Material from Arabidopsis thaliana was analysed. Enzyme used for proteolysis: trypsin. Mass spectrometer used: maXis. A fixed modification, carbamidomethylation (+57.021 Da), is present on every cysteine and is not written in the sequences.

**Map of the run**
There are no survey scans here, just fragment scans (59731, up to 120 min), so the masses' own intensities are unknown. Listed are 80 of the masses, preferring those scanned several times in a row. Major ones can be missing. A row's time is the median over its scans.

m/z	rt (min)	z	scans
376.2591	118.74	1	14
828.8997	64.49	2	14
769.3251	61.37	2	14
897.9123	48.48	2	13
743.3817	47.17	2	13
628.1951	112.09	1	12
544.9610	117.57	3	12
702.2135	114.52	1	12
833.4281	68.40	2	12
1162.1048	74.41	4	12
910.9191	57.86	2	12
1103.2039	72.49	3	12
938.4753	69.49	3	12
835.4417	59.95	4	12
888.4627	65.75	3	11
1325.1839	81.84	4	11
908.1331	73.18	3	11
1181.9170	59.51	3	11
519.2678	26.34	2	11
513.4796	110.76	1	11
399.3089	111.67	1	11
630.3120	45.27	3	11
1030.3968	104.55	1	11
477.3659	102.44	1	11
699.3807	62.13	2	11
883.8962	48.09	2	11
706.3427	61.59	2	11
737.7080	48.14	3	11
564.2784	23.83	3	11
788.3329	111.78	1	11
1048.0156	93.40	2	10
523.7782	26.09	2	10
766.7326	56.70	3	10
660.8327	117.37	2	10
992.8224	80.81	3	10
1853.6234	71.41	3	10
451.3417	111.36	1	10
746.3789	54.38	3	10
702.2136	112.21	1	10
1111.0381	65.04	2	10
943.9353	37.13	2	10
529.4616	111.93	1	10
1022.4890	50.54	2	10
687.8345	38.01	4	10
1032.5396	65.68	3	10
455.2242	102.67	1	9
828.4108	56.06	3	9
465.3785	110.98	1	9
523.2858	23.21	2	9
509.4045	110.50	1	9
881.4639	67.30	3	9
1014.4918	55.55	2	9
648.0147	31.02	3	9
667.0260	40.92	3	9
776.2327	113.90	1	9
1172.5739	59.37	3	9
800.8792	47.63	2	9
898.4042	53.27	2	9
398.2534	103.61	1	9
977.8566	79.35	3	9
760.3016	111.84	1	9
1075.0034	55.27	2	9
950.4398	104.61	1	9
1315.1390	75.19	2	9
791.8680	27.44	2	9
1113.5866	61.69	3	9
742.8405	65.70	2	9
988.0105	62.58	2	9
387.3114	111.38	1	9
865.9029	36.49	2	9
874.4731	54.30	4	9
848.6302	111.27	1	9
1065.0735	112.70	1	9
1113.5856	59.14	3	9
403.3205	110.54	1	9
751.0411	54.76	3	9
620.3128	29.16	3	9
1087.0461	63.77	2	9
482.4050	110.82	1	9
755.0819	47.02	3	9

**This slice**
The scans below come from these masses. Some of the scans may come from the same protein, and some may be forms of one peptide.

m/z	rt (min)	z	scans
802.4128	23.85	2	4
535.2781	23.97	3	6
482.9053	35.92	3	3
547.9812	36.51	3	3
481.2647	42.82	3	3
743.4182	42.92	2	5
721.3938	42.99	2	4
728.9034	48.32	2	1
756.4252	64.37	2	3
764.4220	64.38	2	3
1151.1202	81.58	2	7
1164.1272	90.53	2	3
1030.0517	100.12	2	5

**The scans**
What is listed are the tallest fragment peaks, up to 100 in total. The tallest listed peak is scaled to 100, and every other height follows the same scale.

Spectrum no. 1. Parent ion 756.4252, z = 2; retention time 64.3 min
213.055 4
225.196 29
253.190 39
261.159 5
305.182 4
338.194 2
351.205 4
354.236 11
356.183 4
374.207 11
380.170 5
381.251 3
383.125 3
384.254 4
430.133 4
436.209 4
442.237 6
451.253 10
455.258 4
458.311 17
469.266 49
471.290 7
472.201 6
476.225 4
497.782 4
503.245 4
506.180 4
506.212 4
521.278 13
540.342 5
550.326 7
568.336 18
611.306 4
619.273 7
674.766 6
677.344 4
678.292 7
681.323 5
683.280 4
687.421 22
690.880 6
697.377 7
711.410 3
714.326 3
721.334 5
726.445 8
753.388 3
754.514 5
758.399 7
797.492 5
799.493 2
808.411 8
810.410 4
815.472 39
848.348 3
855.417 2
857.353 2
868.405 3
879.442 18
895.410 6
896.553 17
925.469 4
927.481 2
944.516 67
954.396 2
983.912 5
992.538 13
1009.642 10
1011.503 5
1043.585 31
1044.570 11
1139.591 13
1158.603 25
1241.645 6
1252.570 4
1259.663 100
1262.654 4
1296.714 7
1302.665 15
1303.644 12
ID: (+26.02)-ILTDVEQTQALVR (confidence 0.75)
Protein: Serrate RNA effector molecule (SE, Q9ZVD0), if the peptide is right
Assignments:
y4 458.31
y6 687.42
y7 815.47
y8 944.52
y9 1043.59
y10 1158.60
y11 1259.66
b2 253.19
b3 354.24
b4 469.27
b5 568.34
b6 697.38
y8-NH3 927.48
y11-H2O 1241.65
b4-H2O 451.25
b5-H2O 550.33
b7-NH3 808.41
a2 225.20
a5 540.34
int DVEQ 472.20

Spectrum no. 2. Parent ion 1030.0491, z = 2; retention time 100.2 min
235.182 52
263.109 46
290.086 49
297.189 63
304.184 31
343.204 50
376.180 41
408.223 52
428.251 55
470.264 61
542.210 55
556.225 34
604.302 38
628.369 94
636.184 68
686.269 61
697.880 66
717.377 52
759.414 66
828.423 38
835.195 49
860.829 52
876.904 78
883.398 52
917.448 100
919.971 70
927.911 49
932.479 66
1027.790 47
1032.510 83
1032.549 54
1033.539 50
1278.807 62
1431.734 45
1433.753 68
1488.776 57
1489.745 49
ID: DFLLDLQSGTLDLGPAVTAL (confidence 0.85)
Protein: Serrate RNA effector molecule (SE, Q9ZVD0)
Assignments:
y3 304.18
y7 628.37
b3 376.18
b5 604.30
b6 717.38
b8 932.48
b13 1431.73
b14 1488.78
b7-NH3 828.42
int LDLQ 470.26

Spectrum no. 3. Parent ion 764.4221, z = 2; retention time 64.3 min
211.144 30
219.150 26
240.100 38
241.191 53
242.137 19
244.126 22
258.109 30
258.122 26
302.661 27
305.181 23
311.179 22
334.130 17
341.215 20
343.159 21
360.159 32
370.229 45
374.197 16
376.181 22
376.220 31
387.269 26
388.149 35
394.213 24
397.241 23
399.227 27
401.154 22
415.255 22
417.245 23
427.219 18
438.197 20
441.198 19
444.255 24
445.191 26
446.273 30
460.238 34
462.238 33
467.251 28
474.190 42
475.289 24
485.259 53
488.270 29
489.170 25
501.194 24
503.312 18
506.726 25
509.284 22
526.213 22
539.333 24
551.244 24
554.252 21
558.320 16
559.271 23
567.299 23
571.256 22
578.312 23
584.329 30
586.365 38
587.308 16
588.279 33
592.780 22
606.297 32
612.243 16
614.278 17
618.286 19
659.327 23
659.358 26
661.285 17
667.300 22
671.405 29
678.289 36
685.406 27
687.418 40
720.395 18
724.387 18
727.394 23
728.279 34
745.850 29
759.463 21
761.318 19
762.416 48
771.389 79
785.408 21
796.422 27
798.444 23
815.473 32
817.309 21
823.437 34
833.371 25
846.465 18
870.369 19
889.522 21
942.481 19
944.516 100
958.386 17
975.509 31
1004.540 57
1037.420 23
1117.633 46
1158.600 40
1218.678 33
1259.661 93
ID: (+42.01)-ILTDVEQTQALVR (confidence 0.90)
Protein: Serrate RNA effector molecule (SE, Q9ZVD0)
Assignments:
y3 387.27
y5 586.37
y6 687.42
y7 815.47
y8 944.52
y10 1158.60
y11 1259.66
b3 370.23
b4 485.26
b5 584.33
b8 942.48
y7-NH3 798.44
b4-H2O 467.25
a2 241.19
int TDVE 445.19

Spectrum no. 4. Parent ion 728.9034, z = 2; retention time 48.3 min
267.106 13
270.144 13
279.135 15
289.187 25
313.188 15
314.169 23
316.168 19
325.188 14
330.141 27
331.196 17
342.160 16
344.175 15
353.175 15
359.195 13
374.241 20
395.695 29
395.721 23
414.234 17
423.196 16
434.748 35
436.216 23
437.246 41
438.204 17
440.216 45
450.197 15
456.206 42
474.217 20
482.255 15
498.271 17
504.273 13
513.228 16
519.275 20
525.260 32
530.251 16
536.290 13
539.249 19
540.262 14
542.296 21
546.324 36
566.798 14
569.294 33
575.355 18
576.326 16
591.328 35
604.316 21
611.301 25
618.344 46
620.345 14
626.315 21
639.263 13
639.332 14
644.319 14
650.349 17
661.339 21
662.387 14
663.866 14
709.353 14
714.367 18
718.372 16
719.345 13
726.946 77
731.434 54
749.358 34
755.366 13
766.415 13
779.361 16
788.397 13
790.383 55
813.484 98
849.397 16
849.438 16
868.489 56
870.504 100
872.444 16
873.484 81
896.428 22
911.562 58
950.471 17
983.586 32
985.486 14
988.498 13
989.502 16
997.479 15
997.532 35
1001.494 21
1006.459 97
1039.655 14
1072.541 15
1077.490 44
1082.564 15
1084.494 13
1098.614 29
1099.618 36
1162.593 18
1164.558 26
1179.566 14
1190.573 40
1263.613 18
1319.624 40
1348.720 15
ID: SGTLDLGPAVTALNK (confidence 0.90)
Protein: Serrate RNA effector molecule (SE, Q9ZVD0)
Assignments:
y3 374.24
y5 546.32
y8 813.48
y9 870.50
y10 983.59
y11 1098.61
b4 359.20
b5 474.22
b7 644.32
b5-H2O 456.21
b6-H2O 569.29
b7-H2O 626.32
a4 331.20
y11 isotope 1099.62

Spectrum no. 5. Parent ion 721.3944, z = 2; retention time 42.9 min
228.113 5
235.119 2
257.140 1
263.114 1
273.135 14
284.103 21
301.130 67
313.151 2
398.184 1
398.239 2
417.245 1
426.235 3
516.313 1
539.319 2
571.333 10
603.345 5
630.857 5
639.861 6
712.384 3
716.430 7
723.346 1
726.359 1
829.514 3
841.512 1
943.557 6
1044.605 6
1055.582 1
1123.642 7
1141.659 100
ID: YHPTNLLSVIER (confidence 0.99)
Protein: Serrate RNA effector molecule (SE, Q9ZVD0)
Assignments:
y3 417.25
y4 516.31
y5 603.35
y6 716.43
y7 829.51
y8 943.56
y9 1044.61
y10 1141.66
y10^2+ 571.33
y11^2+ 639.86
b2 301.13
b3 398.18
b6 726.36
y10-H2O 1123.64
y11-H2O^2+ 630.86
a2 273.14
precursor-H2O^2+ 712.38
int HP 235.12
int PTN 313.15
int PTNL 426.24
int PTNLL 539.32

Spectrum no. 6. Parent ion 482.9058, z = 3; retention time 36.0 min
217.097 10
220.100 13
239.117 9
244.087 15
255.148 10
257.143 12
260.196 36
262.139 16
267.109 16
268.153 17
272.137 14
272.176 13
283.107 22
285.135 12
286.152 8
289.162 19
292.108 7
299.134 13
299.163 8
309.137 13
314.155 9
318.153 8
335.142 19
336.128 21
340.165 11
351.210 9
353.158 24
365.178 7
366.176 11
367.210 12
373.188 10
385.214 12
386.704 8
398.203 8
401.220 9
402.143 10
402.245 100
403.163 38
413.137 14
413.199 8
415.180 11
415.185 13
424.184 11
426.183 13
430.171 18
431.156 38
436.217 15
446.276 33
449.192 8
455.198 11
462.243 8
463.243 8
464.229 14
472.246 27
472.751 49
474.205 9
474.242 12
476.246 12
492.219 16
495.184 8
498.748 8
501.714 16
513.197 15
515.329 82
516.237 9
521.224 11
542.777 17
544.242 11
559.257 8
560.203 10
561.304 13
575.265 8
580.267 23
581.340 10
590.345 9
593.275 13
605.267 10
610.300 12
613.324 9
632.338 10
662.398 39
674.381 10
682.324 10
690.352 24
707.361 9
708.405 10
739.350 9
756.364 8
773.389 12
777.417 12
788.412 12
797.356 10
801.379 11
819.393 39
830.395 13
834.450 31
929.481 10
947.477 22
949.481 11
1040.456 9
ID: FNTHKEEDWLK (confidence 0.99)
Protein: Serrate RNA effector molecule (SE, Q9ZVD0)
Assignments:
y2 260.20
y3 446.28
y4 561.30
y5 690.35
y6 819.39
y7 947.48
y7^2+ 474.24
y8^2+ 542.78
y6-H2O 801.38
y7-H2O 929.48
b5-H2O 610.30
b6-H2O 739.35
b8-H2O^2+ 492.22

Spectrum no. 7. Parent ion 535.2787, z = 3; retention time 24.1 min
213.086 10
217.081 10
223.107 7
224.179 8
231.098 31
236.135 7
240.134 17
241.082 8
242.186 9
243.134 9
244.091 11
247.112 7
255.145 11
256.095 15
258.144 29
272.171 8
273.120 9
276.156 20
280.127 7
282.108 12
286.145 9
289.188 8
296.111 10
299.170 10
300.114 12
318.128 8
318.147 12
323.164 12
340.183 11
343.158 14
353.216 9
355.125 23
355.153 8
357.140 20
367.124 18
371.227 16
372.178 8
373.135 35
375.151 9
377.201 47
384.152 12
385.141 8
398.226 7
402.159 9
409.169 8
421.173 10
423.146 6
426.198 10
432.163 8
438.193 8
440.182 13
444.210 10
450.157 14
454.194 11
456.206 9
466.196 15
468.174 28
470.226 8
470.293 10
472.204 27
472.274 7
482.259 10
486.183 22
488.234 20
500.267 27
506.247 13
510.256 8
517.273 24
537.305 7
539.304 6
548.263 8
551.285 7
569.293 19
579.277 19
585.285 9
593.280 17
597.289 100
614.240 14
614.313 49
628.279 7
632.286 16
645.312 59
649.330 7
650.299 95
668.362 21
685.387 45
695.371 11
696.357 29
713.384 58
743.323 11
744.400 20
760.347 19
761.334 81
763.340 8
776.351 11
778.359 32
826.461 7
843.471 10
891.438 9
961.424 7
ID: KIEENVLQGSETEK (confidence 0.99)
Protein: Serrate RNA effector molecule (SE, Q9ZVD0)
Assignments:
y2 276.16
y3 377.20
y4 506.25
y5 593.28
y6 650.30
y7 778.36
y8 891.44
b2 242.19
b3 371.23
b4 500.27
b5 614.31
b6 713.38
b7 826.46
y2-H2O 258.14
y4-H2O 488.23
y6-H2O 632.29
y7-H2O 760.35
y7-NH3 761.33
b2-H2O 224.18
b3-H2O 353.22
b4-H2O 482.26
b5-NH3 597.29
b6-H2O 695.37
b6-NH3 696.36
a4 472.27
a6 685.39
int ET-H2O 213.09
int SE 217.08
int ET 231.10
int IE 243.13
int EN 244.09
int QGS 273.12
int LQG 299.17
int SET 318.13
int EEN-H2O 355.13
int IEE 372.18
int EEN 373.14
int GSET 375.15
int QGSE 402.16
int EENV 472.20

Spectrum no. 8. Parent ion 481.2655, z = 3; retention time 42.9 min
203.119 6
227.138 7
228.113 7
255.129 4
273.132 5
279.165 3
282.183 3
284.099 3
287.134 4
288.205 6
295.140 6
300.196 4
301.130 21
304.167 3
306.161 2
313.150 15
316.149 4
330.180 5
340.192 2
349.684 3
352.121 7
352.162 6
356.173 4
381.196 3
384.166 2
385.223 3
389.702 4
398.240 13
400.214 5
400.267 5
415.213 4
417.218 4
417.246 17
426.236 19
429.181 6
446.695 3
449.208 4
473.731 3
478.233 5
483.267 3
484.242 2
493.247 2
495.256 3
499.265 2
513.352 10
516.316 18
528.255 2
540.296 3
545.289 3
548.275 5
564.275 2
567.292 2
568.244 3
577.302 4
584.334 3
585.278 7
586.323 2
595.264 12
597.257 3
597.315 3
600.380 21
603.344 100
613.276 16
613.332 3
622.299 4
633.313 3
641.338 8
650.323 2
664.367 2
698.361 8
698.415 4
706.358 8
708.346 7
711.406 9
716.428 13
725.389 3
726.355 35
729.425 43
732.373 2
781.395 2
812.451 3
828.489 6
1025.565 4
Same neutral mass as scan 5, in a different charge state and at about the same time. Recurring here: scan 5's b2, b6, y3, y4, y5 and y6.
ID: YHPTNLLSVIER (confidence 0.99)
Protein: Serrate RNA effector molecule (SE, Q9ZVD0)
Assignments:
y2 304.17
y3 417.25
y4 516.32
y5 603.34
y6 716.43
b2 301.13
b5 613.28
b6 726.36
y2-NH3 287.13
y3-NH3 400.21
y5-NH3 586.32
y6-H2O 698.42
b5-H2O 595.26
b6-H2O 708.35
a2 273.13
a5 585.28
a6 698.36
int PTN-H2O 295.14
int PTN 313.15
int PTNL 426.24

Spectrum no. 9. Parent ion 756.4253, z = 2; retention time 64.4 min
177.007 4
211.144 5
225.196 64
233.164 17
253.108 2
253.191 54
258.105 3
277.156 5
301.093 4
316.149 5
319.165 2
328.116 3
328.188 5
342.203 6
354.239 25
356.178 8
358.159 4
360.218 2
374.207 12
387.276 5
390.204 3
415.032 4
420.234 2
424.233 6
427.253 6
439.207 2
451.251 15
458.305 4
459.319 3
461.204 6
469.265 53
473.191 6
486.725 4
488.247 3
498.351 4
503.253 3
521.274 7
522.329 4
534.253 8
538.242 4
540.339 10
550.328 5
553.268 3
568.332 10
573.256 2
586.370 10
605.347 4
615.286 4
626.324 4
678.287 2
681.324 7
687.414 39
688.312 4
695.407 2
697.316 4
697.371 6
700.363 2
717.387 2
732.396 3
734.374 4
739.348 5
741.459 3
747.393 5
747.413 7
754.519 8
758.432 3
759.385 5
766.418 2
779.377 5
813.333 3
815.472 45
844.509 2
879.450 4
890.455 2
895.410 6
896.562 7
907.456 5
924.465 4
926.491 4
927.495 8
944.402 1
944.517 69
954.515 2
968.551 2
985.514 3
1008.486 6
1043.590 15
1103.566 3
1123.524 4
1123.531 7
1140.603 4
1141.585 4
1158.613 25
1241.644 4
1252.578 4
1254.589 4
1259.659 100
Against scan 3, the neutral mass is about 15.99 Da lighter. The peaks in common include that scan's y3, y5, y6, y7, y8, y10 and y11. Shifted by that mass: that scan's b3 to 354.24, b4 to 469.27, b5 to 568.33, b8 to 926.49.
ID: (+26.02)-ILTDVEQTQALVR (confidence 0.85)
Protein: Serrate RNA effector molecule (SE, Q9ZVD0)
Assignments:
y3 387.28
y4 458.31
y5 586.37
y6 687.41
y7 815.47
y8 944.52
y9 1043.59
y10 1158.61
y11 1259.66
b2 253.19
b3 354.24
b4 469.27
b5 568.33
b6 697.37
b8 926.49
y8-NH3 927.50
y10-H2O 1140.60
y10-NH3 1141.59
y11-H2O 1241.64
b4-H2O 451.25
b5-H2O 550.33
a2 225.20
a5 540.34
precursor-H2O^2+ 747.41
int TDV 316.15

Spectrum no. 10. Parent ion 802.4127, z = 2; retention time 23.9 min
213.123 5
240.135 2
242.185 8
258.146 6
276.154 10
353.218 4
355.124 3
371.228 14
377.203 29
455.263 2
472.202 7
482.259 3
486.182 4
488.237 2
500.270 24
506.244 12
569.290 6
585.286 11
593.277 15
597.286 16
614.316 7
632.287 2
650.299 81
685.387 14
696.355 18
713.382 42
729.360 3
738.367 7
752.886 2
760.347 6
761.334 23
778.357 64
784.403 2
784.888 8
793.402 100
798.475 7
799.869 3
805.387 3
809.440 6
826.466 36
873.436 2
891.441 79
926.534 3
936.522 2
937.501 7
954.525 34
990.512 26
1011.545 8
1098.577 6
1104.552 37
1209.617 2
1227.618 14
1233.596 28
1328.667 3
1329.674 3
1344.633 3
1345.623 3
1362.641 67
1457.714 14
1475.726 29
The same neutral mass as scan 7, at another charge and at about the same time. Recurring here: that scan's b7, y2, y3, y4, y5, y6, y7 and y8.
ID: KIEENVLQGSETEK (confidence 0.99)
Protein: Serrate RNA effector molecule (SE, Q9ZVD0)
Assignments:
y2 276.15
y3 377.20
y4 506.24
y5 593.28
y6 650.30
y7 778.36
y8 891.44
y9 990.51
y10 1104.55
y11 1233.60
y12 1362.64
y13 1475.73
y13^2+ 738.37
b2 242.19
b3 371.23
b4 500.27
b5 614.32
b6 713.38
b7 826.47
b8 954.53
b9 1011.55
b10 1098.58
b11 1227.62
b12 1328.67
b13 1457.71
b13^2+ 729.36
y2-H2O 258.15
y4-H2O 488.24
y6-H2O 632.29
y7-H2O 760.35
y7-NH3 761.33
y8-H2O 873.44
y12-H2O 1344.63
b3-H2O 353.22
b4-H2O 482.26
b5-NH3 597.29
b6-NH3 696.36
b7-NH3 809.44
b8-H2O 936.52
b8-NH3 937.50
b11-H2O 1209.62
a6 685.39
a7 798.48
a8 926.53
precursor-H2O^2+ 793.40
int NVLQ 455.26
int EENV 472.20
b12 isotope 1329.67

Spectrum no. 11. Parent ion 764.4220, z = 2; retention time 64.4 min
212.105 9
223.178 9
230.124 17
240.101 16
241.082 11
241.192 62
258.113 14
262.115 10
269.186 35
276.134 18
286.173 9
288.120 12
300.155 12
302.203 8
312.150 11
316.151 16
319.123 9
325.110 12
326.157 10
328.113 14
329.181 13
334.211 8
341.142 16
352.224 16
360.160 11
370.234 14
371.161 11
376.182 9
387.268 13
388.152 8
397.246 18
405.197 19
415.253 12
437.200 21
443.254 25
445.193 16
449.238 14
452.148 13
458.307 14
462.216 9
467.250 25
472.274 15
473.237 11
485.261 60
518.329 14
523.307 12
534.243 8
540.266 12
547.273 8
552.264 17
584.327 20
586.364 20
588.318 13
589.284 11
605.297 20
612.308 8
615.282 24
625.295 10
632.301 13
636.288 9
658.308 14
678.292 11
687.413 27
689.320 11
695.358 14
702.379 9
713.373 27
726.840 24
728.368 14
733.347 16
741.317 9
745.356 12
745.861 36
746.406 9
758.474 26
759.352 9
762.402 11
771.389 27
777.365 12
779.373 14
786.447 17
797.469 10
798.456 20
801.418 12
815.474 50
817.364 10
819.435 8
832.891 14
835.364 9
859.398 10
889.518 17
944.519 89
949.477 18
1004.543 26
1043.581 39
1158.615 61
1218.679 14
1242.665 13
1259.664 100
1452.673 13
The same precursor as scan 3 and at about the same time. Shared peaks include scan 3's b5, y3, y5, y6, y7, y8, y10 and y11.
ID: (+42.01)-ILTDVEQTQALVR (confidence 0.85)
Protein: Serrate RNA effector molecule (SE, Q9ZVD0)
Assignments:
y3 387.27
y4 458.31
y5 586.36
y6 687.41
y7 815.47
y8 944.52
y9 1043.58
y10 1158.62
y11 1259.66
b2 269.19
b3 370.23
b4 485.26
b5 584.33
b6 713.37
y7-H2O 797.47
y7-NH3 798.46
b3-H2O 352.22
b4-H2O 467.25
b6-H2O 695.36
a2 241.19
int TDV 316.15
int TDVE 445.19

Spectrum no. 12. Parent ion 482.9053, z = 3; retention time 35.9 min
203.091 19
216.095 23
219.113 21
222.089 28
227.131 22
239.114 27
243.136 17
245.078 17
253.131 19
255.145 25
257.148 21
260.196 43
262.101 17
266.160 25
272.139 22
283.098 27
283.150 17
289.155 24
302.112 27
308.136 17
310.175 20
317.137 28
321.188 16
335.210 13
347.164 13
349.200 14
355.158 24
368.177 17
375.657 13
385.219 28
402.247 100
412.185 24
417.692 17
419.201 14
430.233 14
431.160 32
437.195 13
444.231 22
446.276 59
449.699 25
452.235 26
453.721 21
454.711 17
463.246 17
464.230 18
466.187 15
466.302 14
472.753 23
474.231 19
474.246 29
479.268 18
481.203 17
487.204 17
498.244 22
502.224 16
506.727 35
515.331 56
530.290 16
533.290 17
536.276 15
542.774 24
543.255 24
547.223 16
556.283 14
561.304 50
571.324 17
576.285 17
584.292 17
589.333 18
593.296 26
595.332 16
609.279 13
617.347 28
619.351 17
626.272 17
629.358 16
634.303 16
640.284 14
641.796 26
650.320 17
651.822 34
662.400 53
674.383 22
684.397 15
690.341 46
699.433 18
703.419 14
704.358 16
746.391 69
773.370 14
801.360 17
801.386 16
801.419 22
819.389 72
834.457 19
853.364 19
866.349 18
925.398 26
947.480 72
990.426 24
Same precursor as scan 6 and at about the same time. Shared peaks include scan 6's y2, y3, y4, y5, y6, y7, y7^2+ and y8^2+.
ID: FNTHKEEDWLK (confidence 0.99)
Protein: Serrate RNA effector molecule (SE, Q9ZVD0)
Assignments:
y2 260.20
y3 446.28
y4 561.30
y5 690.34
y6 819.39
y7 947.48
y7^2+ 474.25
y8^2+ 542.77
y9^2+ 593.30
y10^2+ 650.32
y6-H2O 801.39
y9-H2O^2+ 584.29
b10-H2O^2+ 641.80

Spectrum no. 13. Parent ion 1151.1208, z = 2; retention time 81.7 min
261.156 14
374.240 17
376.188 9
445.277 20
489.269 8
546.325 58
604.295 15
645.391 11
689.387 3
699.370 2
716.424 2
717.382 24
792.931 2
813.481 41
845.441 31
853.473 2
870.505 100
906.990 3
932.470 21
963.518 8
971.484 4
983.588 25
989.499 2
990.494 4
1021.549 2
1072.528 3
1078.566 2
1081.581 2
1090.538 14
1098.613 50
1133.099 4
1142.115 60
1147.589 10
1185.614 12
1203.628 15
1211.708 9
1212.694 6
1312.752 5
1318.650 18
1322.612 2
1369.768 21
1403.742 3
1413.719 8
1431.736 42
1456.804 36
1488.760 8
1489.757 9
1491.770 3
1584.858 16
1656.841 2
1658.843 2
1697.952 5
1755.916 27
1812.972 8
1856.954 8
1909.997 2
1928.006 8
Compared with scan 2, this peptide measures about 242.14 Da heavier. The peaks in common include that scan's b3, b5, b6, b8, b13 and b14. Shifted by that mass: that scan's y3 to 546.33 (y5 here), y7 to 870.51 (y9 here).
ID: DFLLDLQSGTLDLGPAVTALNK (confidence 0.99)
Protein: Serrate RNA effector molecule (SE, Q9ZVD0)
Assignments:
y2 261.16
y3 374.24
y4 445.28
y5 546.33
y6 645.39
y7 716.42
y8 813.48
y9 870.51
y10 983.59
y11 1098.61
y12 1211.71
y13 1312.75
y14 1369.77
y15 1456.80
y16 1584.86
y16^2+ 792.93
y17 1697.95
y18 1812.97
y18^2+ 906.99
y19^2+ 963.52
b3 376.19
b4 489.27
b5 604.30
b6 717.38
b7 845.44
b8 932.47
b9 989.50
b10 1090.54
b11 1203.63
b12 1318.65
b13 1431.74
b14 1488.76
b16 1656.84
b17 1755.92
b18 1856.95
b19 1928.01
y9-NH3 853.47
y11-NH3 1081.58
b6-H2O 699.37
b9-H2O 971.48
b10-H2O 1072.53
b11-H2O 1185.61
b13-H2O 1413.72
b19-H2O 1910.00
a6 689.39
a13 1403.74
precursor-H2O^2+ 1142.12
b14 isotope 1489.76

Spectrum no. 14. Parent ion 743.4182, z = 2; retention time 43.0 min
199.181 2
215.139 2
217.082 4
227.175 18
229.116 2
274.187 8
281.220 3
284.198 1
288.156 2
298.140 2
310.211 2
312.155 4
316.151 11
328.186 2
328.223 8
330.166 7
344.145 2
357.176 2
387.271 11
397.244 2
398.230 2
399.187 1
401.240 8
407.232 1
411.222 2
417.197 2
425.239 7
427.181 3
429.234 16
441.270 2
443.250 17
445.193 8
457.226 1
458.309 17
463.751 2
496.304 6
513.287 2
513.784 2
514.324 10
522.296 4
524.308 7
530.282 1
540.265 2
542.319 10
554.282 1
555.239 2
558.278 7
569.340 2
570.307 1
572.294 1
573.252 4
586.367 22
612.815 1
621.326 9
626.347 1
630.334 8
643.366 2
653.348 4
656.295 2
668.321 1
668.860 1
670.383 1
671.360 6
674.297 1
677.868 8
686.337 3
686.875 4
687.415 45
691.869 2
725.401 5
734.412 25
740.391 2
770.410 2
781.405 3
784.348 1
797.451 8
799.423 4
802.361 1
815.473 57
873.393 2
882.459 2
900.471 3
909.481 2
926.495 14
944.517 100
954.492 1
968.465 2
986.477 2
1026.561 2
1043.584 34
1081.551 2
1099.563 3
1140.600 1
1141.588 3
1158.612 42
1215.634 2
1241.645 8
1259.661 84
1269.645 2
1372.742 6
Against scan 9, the neutral mass is about 26.01 Da lighter. The peaks in common include scan 9's y4, y5, y6, y7, y8, y9, y10 and y11. Shifted by that mass: that scan's b2 to 227.18, b3 to 328.22, b4 to 443.25, b5 to 542.32, b6 to 671.36.
ID: ILTDVEQTQALVR (confidence 0.99)
Protein: Serrate RNA effector molecule (SE, Q9ZVD0)
Assignments:
y2 274.19
y3 387.27
y4 458.31
y5 586.37
y6 687.42
y7 815.47
y8 944.52
y9 1043.58
y9^2+ 522.30
y10 1158.61
y11 1259.66
y11^2+ 630.33
y12 1372.74
y12^2+ 686.88
b2 227.18
b3 328.22
b4 443.25
b5 542.32
b6 671.36
b7 799.42
b8 900.47
b10 1099.56
y5-NH3 569.34
y6-NH3 670.38
y9-NH3 1026.56
y9-H2O^2+ 513.29
y9-NH3^2+ 513.78
y10-H2O 1140.60
y10-NH3 1141.59
y11-H2O 1241.65
y11-H2O^2+ 621.33
y12-H2O^2+ 677.87
b3-H2O 310.21
b4-H2O 425.24
b5-H2O 524.31
b6-H2O 653.35
b7-H2O 781.41
b8-H2O 882.46
b10-H2O 1081.55
a2 199.18
a5 514.32
a6 643.37
precursor-H2O^2+ 734.41
int LT 215.14
int TD 217.08
int ALV 284.20
int TDV-H2O 298.14
int LTD-H2O 312.16
int TDV 316.15
int LTD 330.17
int DVE 344.15
int VEQ 357.18
int LTDV 429.23
int TDVE 445.19

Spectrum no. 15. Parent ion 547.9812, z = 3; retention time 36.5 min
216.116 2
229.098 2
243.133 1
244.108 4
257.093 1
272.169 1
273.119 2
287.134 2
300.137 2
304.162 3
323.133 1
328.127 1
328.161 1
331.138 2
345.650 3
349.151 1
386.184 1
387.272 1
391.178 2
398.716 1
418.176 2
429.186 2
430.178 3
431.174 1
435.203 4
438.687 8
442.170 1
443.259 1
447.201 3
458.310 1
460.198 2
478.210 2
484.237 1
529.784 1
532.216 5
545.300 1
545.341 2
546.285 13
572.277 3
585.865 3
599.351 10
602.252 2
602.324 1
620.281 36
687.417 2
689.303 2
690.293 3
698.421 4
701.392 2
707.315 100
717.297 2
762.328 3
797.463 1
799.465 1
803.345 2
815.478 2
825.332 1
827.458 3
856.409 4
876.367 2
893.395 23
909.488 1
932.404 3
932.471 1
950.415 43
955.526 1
Against scan 14, this peptide measures about 156.10 Da heavier. Shared peaks include scan 14's y3, y4, y6 and y7. Shifted by that mass: that scan's b4 to 599.35 (b5 here), b5 to 698.42 (b6 here), b6 to 827.46 (b7 here), b7 to 955.53 (b8 here).
ID: RILTDVEQTQALVR (confidence 0.90)
Protein: Serrate RNA effector molecule (SE, Q9ZVD0)
Assignments:
y3 387.27
y4 458.31
y6 687.42
y7 815.48
b5 599.35
b6 698.42
b7 827.46
b8 955.53
y7-H2O 797.46
a7 799.47

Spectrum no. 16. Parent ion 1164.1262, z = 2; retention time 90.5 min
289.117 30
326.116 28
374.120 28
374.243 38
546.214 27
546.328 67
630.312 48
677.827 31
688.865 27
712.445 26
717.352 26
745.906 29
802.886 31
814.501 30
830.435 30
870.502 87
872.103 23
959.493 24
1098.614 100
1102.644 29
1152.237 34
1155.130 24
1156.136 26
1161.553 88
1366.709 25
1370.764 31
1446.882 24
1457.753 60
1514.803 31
ID: (+26.02)-DFLLDLQSGTLDLGPAVTALNK (confidence 0.35)
Protein: Serrate RNA effector molecule (SE, Q9ZVD0), if the peptide is right
Assignments:
y3 374.24
y5 546.33
y9 870.50
y11 1098.61
b2 289.12
b5 630.31
b13 1457.75
precursor-H2O^2+ 1155.13

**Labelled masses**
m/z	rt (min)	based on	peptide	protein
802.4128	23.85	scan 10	KIEENVLQGSETEK	SE
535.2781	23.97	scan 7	KIEENVLQGSETEK	SE
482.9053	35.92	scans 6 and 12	FNTHKEEDWLK	SE
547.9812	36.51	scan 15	RILTDVEQTQALVR	SE
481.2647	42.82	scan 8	YHPTNLLSVIER	SE
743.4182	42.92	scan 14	ILTDVEQTQALVR	SE
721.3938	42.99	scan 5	YHPTNLLSVIER	SE
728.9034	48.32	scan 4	SGTLDLGPAVTALNK	SE
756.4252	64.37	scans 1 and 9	(+26.02)-ILTDVEQTQALVR	SE
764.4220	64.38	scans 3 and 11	(+42.01)-ILTDVEQTQALVR	SE
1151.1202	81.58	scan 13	DFLLDLQSGTLDLGPAVTALNK	SE
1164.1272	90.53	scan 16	(+26.02)-DFLLDLQSGTLDLGPAVTALNK (only a guess)	SE, if the peptide is right
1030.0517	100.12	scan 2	DFLLDLQSGTLDLGPAVTAL	SE

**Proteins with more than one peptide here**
- Scans 2, 3, 4, 5, 6, 7, 8, 9, 10, 11, 12, 13, 14 and 15: 8 peptides of Serrate RNA effector molecule (SE, Q9ZVD0). These scans cover residues 234-244, 247-258, 269-290, 338-351 and 358-371 of its 720 residues. Scans 1 and 16 may belong here too.